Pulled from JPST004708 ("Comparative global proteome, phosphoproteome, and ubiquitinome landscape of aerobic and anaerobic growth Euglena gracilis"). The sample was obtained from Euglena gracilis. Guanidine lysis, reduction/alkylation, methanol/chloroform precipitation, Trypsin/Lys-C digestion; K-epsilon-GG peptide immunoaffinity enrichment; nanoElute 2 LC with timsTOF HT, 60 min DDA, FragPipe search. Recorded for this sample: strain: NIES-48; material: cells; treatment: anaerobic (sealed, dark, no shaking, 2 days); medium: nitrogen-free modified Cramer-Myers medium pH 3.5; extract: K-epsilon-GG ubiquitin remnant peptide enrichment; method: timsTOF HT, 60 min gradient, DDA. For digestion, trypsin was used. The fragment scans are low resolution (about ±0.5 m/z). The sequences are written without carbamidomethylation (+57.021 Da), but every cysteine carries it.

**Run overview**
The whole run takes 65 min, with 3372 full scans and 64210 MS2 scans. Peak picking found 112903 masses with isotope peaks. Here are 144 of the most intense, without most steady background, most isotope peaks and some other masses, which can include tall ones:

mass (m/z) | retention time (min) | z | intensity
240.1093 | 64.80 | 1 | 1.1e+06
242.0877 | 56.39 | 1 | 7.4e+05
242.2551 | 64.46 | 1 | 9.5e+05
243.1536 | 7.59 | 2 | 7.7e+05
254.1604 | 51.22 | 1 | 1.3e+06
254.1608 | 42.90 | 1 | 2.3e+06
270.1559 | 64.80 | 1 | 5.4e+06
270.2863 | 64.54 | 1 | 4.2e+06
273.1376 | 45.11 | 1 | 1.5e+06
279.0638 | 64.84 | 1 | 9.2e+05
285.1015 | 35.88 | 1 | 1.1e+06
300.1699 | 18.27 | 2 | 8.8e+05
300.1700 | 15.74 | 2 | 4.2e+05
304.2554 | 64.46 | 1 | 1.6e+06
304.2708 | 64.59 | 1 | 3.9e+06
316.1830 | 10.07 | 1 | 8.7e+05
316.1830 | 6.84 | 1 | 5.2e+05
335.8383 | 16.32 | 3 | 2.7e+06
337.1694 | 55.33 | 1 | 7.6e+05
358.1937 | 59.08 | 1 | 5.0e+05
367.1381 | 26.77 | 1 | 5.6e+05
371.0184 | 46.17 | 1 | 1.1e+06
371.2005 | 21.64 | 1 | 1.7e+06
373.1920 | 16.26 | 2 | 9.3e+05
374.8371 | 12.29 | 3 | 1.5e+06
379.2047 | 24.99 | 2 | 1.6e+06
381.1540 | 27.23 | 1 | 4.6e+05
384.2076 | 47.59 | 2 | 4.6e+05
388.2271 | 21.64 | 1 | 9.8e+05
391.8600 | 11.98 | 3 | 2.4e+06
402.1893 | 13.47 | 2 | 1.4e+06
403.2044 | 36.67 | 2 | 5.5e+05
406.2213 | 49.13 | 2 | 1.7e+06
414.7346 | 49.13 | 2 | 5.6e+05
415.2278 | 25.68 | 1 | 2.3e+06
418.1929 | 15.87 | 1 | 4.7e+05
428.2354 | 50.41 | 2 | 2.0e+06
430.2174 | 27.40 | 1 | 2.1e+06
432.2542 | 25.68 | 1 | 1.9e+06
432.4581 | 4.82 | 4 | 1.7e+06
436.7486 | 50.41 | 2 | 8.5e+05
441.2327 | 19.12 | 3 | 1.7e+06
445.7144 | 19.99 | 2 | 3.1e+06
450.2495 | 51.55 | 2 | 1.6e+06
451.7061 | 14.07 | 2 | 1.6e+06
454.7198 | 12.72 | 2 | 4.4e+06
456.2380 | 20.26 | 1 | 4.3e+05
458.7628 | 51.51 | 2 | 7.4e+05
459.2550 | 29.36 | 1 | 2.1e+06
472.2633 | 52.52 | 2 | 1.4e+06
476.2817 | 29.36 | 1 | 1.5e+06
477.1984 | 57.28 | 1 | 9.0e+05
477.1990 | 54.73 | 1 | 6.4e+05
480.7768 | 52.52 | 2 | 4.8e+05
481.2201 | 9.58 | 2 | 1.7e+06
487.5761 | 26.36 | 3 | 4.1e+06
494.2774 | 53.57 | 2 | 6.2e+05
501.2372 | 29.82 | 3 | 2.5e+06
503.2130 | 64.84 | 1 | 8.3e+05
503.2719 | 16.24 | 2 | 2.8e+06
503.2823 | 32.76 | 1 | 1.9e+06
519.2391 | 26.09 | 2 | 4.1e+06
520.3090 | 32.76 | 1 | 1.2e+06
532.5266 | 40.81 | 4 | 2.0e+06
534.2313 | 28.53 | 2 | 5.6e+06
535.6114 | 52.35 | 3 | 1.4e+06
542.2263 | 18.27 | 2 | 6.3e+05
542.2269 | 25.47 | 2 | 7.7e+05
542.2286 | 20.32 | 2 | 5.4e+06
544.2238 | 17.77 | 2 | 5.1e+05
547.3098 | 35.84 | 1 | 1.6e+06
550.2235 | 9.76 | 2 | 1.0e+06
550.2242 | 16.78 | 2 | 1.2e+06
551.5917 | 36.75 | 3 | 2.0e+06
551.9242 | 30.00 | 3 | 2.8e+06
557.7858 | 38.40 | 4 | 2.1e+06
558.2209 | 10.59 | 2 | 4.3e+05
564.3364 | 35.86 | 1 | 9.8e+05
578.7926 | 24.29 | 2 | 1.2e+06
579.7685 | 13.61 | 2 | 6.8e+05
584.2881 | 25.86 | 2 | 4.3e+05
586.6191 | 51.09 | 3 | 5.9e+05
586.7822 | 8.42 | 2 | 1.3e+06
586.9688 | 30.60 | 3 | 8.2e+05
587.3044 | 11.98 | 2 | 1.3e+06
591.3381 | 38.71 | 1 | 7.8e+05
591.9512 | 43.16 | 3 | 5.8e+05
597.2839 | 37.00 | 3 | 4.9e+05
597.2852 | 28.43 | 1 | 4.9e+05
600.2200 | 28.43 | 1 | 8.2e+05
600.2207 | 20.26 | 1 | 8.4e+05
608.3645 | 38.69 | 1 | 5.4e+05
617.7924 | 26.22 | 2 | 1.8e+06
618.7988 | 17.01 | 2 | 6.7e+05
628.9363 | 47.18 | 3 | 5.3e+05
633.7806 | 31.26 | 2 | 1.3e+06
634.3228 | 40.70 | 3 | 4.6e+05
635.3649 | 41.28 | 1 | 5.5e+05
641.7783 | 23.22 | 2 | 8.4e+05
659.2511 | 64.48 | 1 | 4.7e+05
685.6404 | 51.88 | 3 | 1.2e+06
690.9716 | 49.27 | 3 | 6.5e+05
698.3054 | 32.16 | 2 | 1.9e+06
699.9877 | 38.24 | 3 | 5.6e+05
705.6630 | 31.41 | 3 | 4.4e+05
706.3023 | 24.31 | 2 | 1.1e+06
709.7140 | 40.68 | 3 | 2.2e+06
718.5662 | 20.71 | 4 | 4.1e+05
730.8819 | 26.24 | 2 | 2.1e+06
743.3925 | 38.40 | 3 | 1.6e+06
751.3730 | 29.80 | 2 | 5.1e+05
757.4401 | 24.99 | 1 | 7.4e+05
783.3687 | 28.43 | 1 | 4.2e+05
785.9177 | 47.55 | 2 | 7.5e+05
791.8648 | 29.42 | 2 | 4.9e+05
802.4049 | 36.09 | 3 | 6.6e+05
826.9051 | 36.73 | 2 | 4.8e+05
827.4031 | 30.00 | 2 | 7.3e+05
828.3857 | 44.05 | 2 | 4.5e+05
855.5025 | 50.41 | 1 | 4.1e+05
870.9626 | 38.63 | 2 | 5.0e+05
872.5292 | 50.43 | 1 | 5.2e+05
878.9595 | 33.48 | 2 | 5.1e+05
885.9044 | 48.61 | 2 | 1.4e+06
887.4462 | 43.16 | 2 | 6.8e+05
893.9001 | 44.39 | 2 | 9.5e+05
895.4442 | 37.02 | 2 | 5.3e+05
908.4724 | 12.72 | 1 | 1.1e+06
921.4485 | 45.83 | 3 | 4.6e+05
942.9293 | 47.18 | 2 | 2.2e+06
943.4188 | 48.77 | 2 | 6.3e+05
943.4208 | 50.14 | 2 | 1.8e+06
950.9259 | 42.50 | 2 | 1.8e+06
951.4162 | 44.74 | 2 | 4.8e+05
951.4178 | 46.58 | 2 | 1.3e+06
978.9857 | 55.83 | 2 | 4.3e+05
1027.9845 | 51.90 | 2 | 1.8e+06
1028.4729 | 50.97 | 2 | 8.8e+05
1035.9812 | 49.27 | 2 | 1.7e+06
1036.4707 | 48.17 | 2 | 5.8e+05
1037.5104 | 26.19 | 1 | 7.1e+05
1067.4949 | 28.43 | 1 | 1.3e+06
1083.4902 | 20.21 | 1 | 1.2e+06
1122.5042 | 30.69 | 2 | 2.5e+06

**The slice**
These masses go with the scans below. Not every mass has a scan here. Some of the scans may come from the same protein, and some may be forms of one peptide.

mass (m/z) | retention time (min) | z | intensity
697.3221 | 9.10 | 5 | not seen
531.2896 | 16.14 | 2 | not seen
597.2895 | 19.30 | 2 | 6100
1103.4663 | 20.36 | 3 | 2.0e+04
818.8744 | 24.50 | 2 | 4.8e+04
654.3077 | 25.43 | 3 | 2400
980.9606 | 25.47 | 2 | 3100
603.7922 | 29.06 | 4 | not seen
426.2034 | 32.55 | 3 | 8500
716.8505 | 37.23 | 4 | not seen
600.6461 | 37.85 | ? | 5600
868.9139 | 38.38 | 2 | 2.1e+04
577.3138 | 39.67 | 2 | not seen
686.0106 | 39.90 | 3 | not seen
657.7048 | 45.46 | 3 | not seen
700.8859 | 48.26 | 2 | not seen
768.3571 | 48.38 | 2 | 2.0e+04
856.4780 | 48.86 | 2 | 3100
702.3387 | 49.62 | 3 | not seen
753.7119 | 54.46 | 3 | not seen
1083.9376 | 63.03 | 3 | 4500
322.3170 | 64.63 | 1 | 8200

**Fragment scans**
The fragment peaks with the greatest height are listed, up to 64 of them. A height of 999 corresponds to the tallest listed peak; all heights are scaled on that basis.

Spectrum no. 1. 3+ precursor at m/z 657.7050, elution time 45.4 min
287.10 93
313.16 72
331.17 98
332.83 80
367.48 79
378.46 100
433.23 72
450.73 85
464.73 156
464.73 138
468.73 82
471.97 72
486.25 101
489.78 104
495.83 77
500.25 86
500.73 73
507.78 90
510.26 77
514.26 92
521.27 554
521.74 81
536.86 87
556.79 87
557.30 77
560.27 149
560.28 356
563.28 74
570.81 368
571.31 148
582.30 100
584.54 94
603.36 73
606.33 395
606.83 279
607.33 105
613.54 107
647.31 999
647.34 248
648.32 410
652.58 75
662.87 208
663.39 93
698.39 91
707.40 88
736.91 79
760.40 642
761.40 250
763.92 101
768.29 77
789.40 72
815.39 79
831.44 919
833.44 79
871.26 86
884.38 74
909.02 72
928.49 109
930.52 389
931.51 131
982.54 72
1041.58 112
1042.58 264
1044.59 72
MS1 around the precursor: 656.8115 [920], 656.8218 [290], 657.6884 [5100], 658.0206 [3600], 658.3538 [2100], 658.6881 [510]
Proposed peptide: MKHIAAYLLVALSGATPSK
How sure: very high, 99%
Protein: 60S large subunit ribosomal protein P2 (A0A7L5NVS3, Euglena gracilis)
Fragment ions: 313.16 -> y3-H2O, 331.17 -> y3, 464.73 -> b8++, 486.25 -> y5-NH3, 510.26 -> b4, 521.27 -> b9++, 560.28 -> y6, 563.28 -> b5-H2O, 570.81 -> b10++, 606.33 -> b11++, 647.31 -> y7, 662.87 -> b12++, 760.40 -> y8, 761.40 -> y8 isotope, 815.39 -> b7, 831.44 -> y9, 928.49 -> b8, 930.52 -> y10, 931.51 -> y10 isotope, 1041.58 -> b9

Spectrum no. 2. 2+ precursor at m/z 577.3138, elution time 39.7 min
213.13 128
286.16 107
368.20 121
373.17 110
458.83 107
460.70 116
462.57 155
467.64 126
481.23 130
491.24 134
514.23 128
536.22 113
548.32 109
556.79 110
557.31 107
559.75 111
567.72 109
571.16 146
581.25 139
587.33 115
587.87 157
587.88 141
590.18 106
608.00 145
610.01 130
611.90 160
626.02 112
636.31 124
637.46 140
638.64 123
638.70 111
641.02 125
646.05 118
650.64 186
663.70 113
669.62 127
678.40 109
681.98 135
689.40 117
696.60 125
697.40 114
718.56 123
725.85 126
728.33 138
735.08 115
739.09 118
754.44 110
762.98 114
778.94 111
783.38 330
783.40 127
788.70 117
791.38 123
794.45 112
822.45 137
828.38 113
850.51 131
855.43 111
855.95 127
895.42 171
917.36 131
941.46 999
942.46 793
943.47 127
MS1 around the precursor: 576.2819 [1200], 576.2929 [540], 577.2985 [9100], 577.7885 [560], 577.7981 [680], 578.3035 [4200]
Proposed peptide: LVSAFQFVDK
How sure: high, 90%
Protein: thioredoxin-dependent peroxiredoxin (prx3, W8VTT0, Euglena gracilis)
Fragment ions: 213.13 -> b2, 491.24 -> y4-NH3, 636.31 -> y5, 783.38 -> y6, 941.46 -> y8

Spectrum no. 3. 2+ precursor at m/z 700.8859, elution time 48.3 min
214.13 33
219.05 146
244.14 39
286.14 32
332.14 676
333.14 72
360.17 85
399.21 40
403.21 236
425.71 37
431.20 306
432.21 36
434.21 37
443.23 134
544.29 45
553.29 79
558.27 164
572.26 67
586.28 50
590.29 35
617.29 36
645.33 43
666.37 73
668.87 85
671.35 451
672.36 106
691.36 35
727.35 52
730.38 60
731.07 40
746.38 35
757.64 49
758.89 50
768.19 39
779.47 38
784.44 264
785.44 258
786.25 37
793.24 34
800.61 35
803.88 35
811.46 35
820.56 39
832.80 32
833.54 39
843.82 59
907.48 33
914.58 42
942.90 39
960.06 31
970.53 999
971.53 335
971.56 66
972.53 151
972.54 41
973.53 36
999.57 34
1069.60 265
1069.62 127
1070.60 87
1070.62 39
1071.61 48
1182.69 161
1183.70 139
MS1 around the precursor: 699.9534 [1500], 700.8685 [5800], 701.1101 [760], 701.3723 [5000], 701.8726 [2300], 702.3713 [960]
Proposed peptide: AM(+15.99)LVWLLDAQPK
How sure: very high, 99%
Protein: ornithine carbamoyltransferase (A0A142D9X7, Euglena gracilis)
Fragment ions: 219.05 -> b2, 244.14 -> y2, 332.14 -> b3, 403.21 -> a4, 431.20 -> b4, 432.21 -> b4 isotope, 443.23 -> y4, 558.27 -> y5, 617.29 -> b5, 671.35 -> y6, 672.36 -> y6 isotope, 730.38 -> b6, 784.44 -> y7, 970.53 -> y8, 971.53 -> y8 isotope, 1069.60 -> y9, 1182.69 -> y10, 1183.70 -> y10 isotope

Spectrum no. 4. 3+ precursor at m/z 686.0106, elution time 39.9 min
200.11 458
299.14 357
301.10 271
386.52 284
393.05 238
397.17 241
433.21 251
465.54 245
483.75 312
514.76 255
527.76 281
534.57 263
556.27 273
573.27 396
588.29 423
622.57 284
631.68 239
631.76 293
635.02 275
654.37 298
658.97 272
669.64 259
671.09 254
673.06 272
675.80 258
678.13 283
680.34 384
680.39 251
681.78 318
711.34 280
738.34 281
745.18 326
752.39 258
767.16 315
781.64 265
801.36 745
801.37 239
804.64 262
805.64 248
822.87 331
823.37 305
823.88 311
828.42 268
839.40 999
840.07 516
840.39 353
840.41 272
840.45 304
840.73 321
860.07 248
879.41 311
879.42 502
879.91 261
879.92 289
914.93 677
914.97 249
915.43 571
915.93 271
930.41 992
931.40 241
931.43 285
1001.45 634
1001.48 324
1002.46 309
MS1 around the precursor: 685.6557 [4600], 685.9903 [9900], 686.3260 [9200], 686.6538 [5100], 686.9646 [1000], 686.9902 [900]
Proposed peptide: NLALK(+114.04)WNTAEGYESAFK
How sure: very high, 99%
Protein: Beta-1,3-glucan synthase (GSL1, A0A1W7HIL7, Euglena gracilis)
Fragment ions: 200.11 -> a2, 299.14 -> b3, 654.37 -> b5, 680.34 -> precursor-H2O+++, 738.34 -> b12++, 801.36 -> y7, 822.87 -> y13++, 879.42 -> y14++, 914.93 -> y15++, 930.41 -> y8, 931.40 -> y8 isotope, 1001.45 -> y9

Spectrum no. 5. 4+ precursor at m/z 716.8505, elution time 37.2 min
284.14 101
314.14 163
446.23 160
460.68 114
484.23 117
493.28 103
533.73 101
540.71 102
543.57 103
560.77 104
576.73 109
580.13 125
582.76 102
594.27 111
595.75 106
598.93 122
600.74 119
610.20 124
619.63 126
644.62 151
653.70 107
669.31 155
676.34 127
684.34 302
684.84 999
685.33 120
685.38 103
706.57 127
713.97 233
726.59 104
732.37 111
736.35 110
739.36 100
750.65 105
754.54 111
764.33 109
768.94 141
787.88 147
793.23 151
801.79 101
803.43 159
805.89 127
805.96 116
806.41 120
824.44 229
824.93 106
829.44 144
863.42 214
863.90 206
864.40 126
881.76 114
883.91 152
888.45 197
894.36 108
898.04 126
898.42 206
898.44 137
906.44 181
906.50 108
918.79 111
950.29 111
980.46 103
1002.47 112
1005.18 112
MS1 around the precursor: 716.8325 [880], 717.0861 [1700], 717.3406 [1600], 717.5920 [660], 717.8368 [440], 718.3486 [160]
Proposed peptide: K(+114.04)SQIFSTYADNQPGVHIQVFEGER
How sure: high, 90%
Protein: Heat shock protein 70 (Q6WGI4, Euglena gracilis)
Fragment ions: 684.84 -> y12++, 736.35 -> y6, 888.45 -> b7-H2O, 898.42 -> y16++, 906.44 -> b7

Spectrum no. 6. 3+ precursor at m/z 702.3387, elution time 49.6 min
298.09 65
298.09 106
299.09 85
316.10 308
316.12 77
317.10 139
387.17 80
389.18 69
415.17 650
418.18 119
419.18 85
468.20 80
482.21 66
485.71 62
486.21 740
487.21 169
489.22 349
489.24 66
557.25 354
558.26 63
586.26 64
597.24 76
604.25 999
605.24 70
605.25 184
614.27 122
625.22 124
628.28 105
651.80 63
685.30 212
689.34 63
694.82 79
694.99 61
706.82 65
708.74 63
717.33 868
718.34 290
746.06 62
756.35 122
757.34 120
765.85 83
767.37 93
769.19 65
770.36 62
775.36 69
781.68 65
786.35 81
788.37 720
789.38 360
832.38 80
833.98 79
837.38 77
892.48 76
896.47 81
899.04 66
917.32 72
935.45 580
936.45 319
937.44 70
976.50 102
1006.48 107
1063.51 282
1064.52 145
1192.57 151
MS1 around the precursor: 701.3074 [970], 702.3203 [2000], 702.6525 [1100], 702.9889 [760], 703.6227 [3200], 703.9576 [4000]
Proposed peptide: (+42.01)-SWVAAQTQQGAFALDAADGR
How sure: very high, 99%
Protein: Cytoskeletal protein (Q39721, Euglena gracilis)
Fragment ions: 298.09 -> b2-H2O, 316.10 -> b2, 387.17 -> a3, 415.17 -> b3, 418.18 -> y4, 468.20 -> b4-H2O or y9++, 486.21 -> b4, 487.21 -> b4 isotope, 489.22 -> y5, 557.25 -> b5, 558.26 -> b5 isotope, 604.25 -> y6, 605.24 -> y6 isotope, 685.30 -> b6, 694.82 -> b13++, 717.33 -> y7, 718.34 -> y7 isotope, 765.85 -> y15-H2O++, 775.36 -> y15++, 786.35 -> b7, 788.37 -> y8, 789.38 -> y8 isotope, 896.47 -> b8-H2O, 935.45 -> y9, 936.45 -> y9 isotope, 1006.48 -> y10, 1063.51 -> y11, 1064.52 -> y11 isotope

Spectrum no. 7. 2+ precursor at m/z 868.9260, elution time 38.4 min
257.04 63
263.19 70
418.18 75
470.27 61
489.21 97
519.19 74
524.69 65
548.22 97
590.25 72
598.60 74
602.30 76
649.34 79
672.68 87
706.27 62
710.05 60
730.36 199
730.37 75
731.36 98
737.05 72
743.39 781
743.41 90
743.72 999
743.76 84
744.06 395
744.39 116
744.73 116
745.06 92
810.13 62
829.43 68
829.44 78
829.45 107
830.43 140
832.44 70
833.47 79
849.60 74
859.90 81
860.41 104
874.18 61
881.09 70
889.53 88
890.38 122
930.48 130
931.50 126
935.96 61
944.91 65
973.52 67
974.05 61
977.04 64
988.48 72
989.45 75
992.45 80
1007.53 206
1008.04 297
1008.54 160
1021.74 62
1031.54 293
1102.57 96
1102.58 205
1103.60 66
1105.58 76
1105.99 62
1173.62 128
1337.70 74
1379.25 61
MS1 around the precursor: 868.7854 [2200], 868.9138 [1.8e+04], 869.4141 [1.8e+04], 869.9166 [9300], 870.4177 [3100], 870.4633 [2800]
Proposed peptide: DGLDYAATTVQLAGGER
How sure: very high, 99%
Protein: Oxygen-evolving enhancer protein 1, chloroplastic (PSBO, P46483, Euglena gracilis)
Fragment ions: 418.18 -> y4, 489.21 -> y5, 602.30 -> y6, 706.27 -> b7, 730.36 -> y7, 829.45 -> y8, 859.90 -> precursor-H2O++, 890.38 -> b9-H2O, 930.48 -> y9, 989.45 -> b10-H2O, 1007.53 -> b10, 1031.54 -> y10, 1102.58 -> y11, 1103.60 -> y11 isotope, 1173.62 -> y12

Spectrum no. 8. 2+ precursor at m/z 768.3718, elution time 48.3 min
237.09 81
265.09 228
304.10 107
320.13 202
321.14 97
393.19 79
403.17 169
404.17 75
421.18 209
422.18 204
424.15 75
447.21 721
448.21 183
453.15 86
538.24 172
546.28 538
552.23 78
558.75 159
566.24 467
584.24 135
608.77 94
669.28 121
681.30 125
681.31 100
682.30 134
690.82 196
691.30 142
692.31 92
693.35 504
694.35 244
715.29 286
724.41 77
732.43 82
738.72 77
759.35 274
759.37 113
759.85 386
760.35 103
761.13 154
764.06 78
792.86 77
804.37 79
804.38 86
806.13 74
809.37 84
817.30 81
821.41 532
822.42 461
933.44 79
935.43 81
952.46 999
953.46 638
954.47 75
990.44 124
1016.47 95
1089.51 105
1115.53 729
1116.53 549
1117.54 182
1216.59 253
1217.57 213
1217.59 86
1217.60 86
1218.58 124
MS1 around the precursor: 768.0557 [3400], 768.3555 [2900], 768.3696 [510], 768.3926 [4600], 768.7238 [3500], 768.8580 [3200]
Proposed peptide: GVYTYMQFVWNK
How sure: very high, 99%
Protein: Ribosomal protein L15 (A0A7L5NT13, Euglena gracilis)
Fragment ions: 320.13 -> b3, 393.19 -> a4, 403.17 -> b4-H2O, 421.18 -> b4, 447.21 -> y3, 448.21 -> y3 isotope, 546.28 -> y4, 566.24 -> b5-H2O, 584.24 -> b5, 608.77 -> y9++, 693.35 -> y5, 694.35 -> y5 isotope, 715.29 -> b6, 759.35 -> precursor-H2O++, 804.38 -> y6-NH3, 821.41 -> y6, 935.43 -> y7-NH3, 952.46 -> y7, 953.46 -> y7 isotope, 990.44 -> b8, 1089.51 -> b9, 1115.53 -> y8, 1116.53 -> y8 isotope, 1216.59 -> y9, 1217.57 -> y9 isotope

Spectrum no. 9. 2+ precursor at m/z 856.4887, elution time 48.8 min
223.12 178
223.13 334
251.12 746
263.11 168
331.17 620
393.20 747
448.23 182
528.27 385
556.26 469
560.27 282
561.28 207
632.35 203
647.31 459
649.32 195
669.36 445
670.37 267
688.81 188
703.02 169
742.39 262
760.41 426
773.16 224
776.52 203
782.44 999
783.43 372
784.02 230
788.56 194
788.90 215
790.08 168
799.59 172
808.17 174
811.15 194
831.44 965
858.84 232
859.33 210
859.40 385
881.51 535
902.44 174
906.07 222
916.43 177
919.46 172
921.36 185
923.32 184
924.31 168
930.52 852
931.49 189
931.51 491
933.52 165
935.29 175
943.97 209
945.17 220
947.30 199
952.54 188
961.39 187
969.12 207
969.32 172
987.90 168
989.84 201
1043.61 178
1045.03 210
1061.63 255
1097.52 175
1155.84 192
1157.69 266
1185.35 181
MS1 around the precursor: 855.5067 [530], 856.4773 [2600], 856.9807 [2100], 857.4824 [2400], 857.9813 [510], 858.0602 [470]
Compared with scan 1, the neutral mass is about 259.13 Da lighter. The peaks in common include scan 1's y3, y6, y7, y8, y9 and y10. Shifted by that mass: scan 1's b4 to 251.12 (b2 here), b7 to 556.26 (b5 here), b8 to 669.36 (b6 here), b9 to 782.44 (b7 here).
Proposed peptide: HIAAYLLVALSGATPSK
How sure: very high, 99%
Protein: 60S large subunit ribosomal protein P2 (A0A7L5NVS3, Euglena gracilis)
Fragment ions: 223.13 -> a2, 251.12 -> b2, 331.17 -> y3, 393.20 -> b4, 528.27 -> a5, 556.26 -> b5, 560.27 -> y6, 647.31 -> y7, 669.36 -> b6, 742.39 -> y8-H2O, 760.41 -> y8, 782.44 -> b7, 783.43 -> b7 isotope, 831.44 -> y9, 881.51 -> b8, 930.52 -> y10, 931.49 -> y10 isotope, 952.54 -> b9, 1043.61 -> y11

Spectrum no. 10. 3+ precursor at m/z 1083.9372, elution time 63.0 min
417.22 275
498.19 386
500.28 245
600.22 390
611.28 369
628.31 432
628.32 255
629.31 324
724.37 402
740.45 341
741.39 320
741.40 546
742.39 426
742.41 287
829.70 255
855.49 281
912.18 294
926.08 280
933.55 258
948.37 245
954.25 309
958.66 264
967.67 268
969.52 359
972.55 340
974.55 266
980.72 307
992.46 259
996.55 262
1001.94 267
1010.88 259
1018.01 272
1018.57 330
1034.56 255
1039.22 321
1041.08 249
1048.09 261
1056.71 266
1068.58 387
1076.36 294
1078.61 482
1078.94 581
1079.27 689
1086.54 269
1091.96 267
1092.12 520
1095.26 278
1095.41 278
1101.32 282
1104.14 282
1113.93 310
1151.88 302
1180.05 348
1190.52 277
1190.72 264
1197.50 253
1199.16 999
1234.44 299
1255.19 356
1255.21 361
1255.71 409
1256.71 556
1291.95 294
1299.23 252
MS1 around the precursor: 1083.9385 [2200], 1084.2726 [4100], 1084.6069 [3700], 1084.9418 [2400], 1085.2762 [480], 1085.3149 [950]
Proposed peptide: QTDGLLLLDVTPLTLGIETAGGVMTPLIK(+114.04)R
How sure: high, 90%
Protein: Heat shock protein 70 (Q6WGI4, Euglena gracilis)
Fragment ions: 417.22 -> y2, 498.19 -> b5-NH3, 611.28 -> b6-NH3, 628.31 -> b6, 724.37 -> b7-NH3, 740.45 -> y5, 741.40 -> b7, 969.52 -> b9, 972.55 -> y7, 992.46 -> y18++, 1041.08 -> y19++, 1068.58 -> b10, 1091.96 -> y20++, 1199.16 -> y22++, 1255.21 -> y23++, 1256.71 -> y11

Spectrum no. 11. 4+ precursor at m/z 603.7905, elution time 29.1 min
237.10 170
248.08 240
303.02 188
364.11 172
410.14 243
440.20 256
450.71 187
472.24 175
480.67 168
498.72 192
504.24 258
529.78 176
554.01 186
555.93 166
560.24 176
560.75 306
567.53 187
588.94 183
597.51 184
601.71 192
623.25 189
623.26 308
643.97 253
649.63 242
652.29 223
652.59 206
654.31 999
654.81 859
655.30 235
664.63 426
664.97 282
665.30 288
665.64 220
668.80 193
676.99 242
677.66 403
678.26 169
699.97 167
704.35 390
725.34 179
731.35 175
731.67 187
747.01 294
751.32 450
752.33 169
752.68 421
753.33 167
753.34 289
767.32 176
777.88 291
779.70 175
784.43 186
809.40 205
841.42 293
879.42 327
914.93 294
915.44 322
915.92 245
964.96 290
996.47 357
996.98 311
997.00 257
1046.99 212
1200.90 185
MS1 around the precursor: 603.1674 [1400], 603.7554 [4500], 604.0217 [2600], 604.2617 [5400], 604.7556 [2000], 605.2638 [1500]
Proposed peptide: GVYTYM(+15.99)QFVWNKKQSDVM(+15.99)R
How sure: very high, 99%
Protein: Ribosomal protein L15 (A0A7L5NT13, Euglena gracilis)
Fragment ions: 440.20 -> y7++, 597.51 -> b14+++, 623.26 -> y5, 654.31 -> y10++, 664.63 -> y15+++ or b16+++, 704.35 -> y11++, 731.35 -> b6, 751.32 -> y6, 752.33 -> y6 isotope, 752.68 -> y17+++, 767.32 -> b12++, 777.88 -> y12++, 841.42 -> y13++ or b7-H2O, 879.42 -> y7, 915.44 -> y14++, 996.47 -> y15++ or b16++, 1046.99 -> y16++

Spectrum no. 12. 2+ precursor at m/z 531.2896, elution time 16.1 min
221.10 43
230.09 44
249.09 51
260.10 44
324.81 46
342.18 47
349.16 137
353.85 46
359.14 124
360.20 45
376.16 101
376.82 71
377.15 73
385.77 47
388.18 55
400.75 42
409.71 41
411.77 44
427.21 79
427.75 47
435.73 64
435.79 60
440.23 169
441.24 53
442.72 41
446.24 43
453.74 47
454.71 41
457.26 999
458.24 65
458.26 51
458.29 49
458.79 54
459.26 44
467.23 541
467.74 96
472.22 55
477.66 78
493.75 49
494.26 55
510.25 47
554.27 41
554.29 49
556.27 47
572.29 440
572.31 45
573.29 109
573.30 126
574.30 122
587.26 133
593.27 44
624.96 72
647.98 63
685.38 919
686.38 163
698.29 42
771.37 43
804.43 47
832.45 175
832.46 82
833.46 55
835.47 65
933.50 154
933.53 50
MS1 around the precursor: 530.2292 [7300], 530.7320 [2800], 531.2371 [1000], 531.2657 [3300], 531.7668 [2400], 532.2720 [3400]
Proposed peptide: GATFLDPKGR
How sure: very high, 99%
Protein: Oxygen-evolving enhancer protein 1, chloroplastic (PSBO, P46483, Euglena gracilis)
Fragment ions: 230.09 -> b3, 342.18 -> y3-H2O, 349.16 -> a4, 359.14 -> b4-H2O, 440.23 -> y4-NH3, 441.24 -> y4-NH3 isotope, 457.26 -> y4, 458.24 -> y4 isotope, 467.23 -> y8++, 472.22 -> b5-H2O, 554.29 -> y5-H2O, 572.29 -> y5, 587.26 -> b6-H2O, 685.38 -> y6, 686.38 -> y6 isotope, 832.45 -> y7, 933.50 -> y8

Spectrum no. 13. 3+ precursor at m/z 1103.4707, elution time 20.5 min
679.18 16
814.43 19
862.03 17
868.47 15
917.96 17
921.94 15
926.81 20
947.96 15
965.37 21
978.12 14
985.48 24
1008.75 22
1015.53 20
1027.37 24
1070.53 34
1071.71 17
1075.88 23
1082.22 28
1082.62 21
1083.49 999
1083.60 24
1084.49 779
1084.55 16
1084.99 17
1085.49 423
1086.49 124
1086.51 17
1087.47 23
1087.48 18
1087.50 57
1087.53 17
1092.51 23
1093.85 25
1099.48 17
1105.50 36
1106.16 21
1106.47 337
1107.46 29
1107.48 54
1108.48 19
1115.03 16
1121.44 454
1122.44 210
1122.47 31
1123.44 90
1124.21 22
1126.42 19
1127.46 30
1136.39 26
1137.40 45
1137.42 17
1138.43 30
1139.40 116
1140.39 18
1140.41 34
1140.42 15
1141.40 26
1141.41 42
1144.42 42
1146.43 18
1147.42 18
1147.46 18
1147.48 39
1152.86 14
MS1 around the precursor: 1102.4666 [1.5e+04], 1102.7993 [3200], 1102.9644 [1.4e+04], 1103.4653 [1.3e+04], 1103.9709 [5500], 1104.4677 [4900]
Proposed peptide: none found

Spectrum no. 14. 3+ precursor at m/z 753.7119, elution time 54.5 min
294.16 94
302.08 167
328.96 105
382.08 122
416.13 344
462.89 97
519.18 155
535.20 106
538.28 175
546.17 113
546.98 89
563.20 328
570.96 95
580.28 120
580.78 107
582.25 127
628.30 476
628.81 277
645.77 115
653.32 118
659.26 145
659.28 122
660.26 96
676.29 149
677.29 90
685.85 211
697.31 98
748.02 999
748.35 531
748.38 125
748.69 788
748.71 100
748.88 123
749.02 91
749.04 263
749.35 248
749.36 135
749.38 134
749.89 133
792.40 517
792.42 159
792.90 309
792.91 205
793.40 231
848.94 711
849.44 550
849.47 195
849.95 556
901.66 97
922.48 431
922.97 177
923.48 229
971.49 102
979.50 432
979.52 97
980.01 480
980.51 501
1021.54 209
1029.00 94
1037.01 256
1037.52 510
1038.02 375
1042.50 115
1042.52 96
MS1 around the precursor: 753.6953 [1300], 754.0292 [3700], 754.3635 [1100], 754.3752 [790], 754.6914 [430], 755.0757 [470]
Proposed peptide: WDNFLSQLPHPSGLEPFFK
How sure: very high, 99%
Protein: Photosystem I P700 chlorophyll a apoprotein A2 (psaB, P19431, Euglena gracilis)
Fragment ions: 294.16 -> y2, 302.08 -> b2, 416.13 -> b3, 462.89 -> y8++, 538.28 -> y4, 546.17 -> b4-NH3, 563.20 -> b4, 628.30 -> y11++, 659.26 -> b5-NH3 or b11-H2O++, 676.29 -> b5, 748.02 -> precursor-H2O+++, 748.69 -> y13++, 792.40 -> y14++, 848.94 -> y15++, 922.48 -> y16++, 980.01 -> y17++, 1021.54 -> y9, 1037.52 -> y18++

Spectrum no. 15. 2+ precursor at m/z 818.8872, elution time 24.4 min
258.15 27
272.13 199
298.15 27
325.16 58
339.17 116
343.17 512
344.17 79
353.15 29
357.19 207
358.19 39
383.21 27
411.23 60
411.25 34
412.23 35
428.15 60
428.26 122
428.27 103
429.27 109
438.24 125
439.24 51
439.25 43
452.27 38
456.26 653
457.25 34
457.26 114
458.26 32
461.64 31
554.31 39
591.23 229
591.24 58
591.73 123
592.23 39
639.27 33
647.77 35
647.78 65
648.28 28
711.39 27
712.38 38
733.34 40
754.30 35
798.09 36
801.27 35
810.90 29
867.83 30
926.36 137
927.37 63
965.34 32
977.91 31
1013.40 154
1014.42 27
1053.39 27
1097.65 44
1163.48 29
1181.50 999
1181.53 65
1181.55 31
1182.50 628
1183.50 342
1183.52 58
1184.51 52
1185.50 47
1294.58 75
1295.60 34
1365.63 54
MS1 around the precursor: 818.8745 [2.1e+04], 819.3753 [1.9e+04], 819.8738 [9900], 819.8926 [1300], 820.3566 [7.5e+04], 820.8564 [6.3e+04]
Proposed peptide: TAVALPASGDDEEYAK
How sure: very high, 99%
Protein: Oxygen-evolving enhancer protein 1, chloroplastic (PSBO, P46483, Euglena gracilis)
Fragment ions: 272.13 -> b3, 325.16 -> b4-H2O, 343.17 -> b4, 428.26 -> a5, 438.24 -> b5-H2O, 456.26 -> b5, 457.25 -> b5 isotope, 591.23 -> y11++, 639.27 -> y5, 647.78 -> y12++, 711.39 -> b8, 754.30 -> y6, 926.36 -> y8, 927.37 -> y8 isotope, 1013.40 -> y9, 1014.42 -> y9 isotope, 1163.48 -> y11-H2O, 1181.50 -> y11, 1294.58 -> y12, 1295.60 -> y12 isotope, 1365.63 -> y13

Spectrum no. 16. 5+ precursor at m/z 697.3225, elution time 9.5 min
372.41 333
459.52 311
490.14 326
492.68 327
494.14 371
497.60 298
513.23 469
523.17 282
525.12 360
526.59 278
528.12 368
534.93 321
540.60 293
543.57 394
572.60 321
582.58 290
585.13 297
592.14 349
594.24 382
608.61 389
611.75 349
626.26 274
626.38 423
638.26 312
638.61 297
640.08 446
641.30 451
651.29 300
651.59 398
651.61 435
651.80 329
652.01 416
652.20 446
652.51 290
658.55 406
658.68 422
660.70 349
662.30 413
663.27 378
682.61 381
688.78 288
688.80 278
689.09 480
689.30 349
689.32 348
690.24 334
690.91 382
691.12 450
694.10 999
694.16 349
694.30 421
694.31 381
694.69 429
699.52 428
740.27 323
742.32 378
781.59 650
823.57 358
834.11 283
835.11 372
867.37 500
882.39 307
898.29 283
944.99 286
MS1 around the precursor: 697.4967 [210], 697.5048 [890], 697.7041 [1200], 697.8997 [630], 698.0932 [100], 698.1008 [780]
Proposed peptide: unknown

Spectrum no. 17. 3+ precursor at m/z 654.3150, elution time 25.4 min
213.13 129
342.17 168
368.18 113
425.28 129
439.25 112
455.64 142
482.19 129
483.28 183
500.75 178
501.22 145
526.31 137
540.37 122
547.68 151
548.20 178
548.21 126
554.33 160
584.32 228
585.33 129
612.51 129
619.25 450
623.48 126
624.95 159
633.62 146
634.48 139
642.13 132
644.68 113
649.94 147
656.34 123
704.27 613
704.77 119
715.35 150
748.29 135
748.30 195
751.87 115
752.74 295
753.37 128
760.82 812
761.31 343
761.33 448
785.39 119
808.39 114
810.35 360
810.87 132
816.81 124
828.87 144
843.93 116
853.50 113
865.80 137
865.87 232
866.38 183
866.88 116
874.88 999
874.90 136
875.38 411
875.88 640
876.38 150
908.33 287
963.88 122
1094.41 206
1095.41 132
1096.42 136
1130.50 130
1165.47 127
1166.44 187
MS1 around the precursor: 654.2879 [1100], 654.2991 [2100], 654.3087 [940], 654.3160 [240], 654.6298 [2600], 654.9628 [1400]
Proposed peptide: VIEVLK(+114.04)AGECEADEER
How sure: very high, 99%
Protein: 60S large subunit ribosomal protein P2 (A0A7L5NVS3, Euglena gracilis)
Fragment ions: 213.13 -> b2, 342.17 -> b3, 526.31 -> a5, 547.68 -> y9++, 548.20 -> y4, 554.33 -> b5, 619.25 -> y5, 704.27 -> y11++, 748.30 -> y6, 760.82 -> y12++, 810.35 -> y13++, 874.88 -> y14++, 908.33 -> y7, 1094.41 -> y9, 1095.41 -> y9 isotope, 1165.47 -> y10

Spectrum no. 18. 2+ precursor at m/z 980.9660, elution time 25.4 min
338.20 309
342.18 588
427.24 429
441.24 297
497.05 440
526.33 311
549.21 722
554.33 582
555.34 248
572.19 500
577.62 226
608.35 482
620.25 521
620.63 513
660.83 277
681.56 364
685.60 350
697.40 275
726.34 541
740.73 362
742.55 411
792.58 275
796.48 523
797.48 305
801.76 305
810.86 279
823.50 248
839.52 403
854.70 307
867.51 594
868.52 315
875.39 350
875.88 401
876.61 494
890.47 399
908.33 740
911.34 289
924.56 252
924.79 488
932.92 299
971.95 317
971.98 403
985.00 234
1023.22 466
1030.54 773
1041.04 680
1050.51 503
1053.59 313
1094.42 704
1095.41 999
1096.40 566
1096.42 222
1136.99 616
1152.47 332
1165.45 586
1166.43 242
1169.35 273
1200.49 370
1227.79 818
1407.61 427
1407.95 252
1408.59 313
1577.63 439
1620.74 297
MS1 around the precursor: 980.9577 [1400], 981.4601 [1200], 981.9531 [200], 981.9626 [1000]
The same neutral mass as scan 17, in a different charge state and at about the same time. The peaks in common include that scan's b3, b5, y7, y9 and y10.
Proposed peptide: VIEVLK(+114.04)AGECEADEER
How sure: very high, 99%
Protein: 60S large subunit ribosomal protein P2 (A0A7L5NVS3, Euglena gracilis)
Fragment ions: 342.18 -> b3, 441.24 -> b4, 526.33 -> a5, 554.33 -> b5, 555.34 -> b5 isotope, 796.48 -> b6, 797.48 -> b6 isotope, 810.86 -> y13++, 839.52 -> a7, 867.51 -> b7, 868.52 -> b7 isotope, 908.33 -> y7, 924.56 -> b8, 971.98 -> precursor-H2O++, 1053.59 -> b9, 1094.42 -> y9, 1165.45 -> y10, 1166.43 -> y10 isotope, 1407.61 -> y11

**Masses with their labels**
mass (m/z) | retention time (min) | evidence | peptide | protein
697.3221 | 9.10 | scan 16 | not assigned | -
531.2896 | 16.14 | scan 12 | GATFLDPKGR | PSBO
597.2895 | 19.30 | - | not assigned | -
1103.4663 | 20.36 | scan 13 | not assigned | -
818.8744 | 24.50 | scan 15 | TAVALPASGDDEEYAK | PSBO
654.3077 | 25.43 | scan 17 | VIEVLK(+114.04)AGECEADEER | 60S large subunit ribosomal protein P2 (A0A7L5NVS3)
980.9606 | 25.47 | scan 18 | VIEVLK(+114.04)AGECEADEER | 60S large subunit ribosomal protein P2 (A0A7L5NVS3)
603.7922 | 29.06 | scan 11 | GVYTYM(+15.99)QFVWNKKQSDVM(+15.99)R | Ribosomal protein L15 (A0A7L5NT13)
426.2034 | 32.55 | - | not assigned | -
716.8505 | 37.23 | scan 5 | K(+114.04)SQIFSTYADNQPGVHIQVFEGER | Heat shock protein 70 (Q6WGI4)
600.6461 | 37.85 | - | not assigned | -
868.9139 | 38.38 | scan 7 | DGLDYAATTVQLAGGER | PSBO
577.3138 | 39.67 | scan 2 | LVSAFQFVDK | prx3
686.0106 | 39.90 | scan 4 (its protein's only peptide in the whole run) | NLALK(+114.04)WNTAEGYESAFK | GSL1 (rests on one peptide)
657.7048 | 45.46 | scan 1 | MKHIAAYLLVALSGATPSK | 60S large subunit ribosomal protein P2 (A0A7L5NVS3)
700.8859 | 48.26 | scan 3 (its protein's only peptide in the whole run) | AM(+15.99)LVWLLDAQPK | ornithine carbamoyltransferase (A0A142D9X7) (rests on one peptide)
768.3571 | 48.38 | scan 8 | GVYTYMQFVWNK | Ribosomal protein L15 (A0A7L5NT13)
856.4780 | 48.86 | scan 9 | HIAAYLLVALSGATPSK | 60S large subunit ribosomal protein P2 (A0A7L5NVS3)
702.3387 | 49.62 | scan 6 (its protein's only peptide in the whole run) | (+42.01)-SWVAAQTQQGAFALDAADGR | Cytoskeletal protein (Q39721) (rests on one peptide)
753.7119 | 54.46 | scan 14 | WDNFLSQLPHPSGLEPFFK | psaB
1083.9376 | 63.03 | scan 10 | QTDGLLLLDVTPLTLGIETAGGVMTPLIK(+114.04)R | Heat shock protein 70 (Q6WGI4)
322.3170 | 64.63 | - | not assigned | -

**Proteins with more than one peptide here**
- Scans 1, 9, 17 and 18: 3 peptides of 60S large subunit ribosomal protein P2 (A0A7L5NVS3, Euglena gracilis). These scans cover residues 1-19 and 22-37 of its 111 residues.
- Scans 5 and 10: 2 peptides of Heat shock protein 70 (Q6WGI4, Euglena gracilis). These scans cover residues 370-399 and 407-430 of its 463 residues.
- Scans 7, 12 and 15: 3 peptides of Oxygen-evolving enhancer protein 1, chloroplastic (PSBO, P46483, Euglena gracilis). These scans cover residues 197-213, 243-252 and 260-275 of its 338 residues.
- Scans 8 and 11: 2 peptides of Ribosomal protein L15 (A0A7L5NT13, Euglena gracilis). These scans cover residues 2-20 of its 204 residues.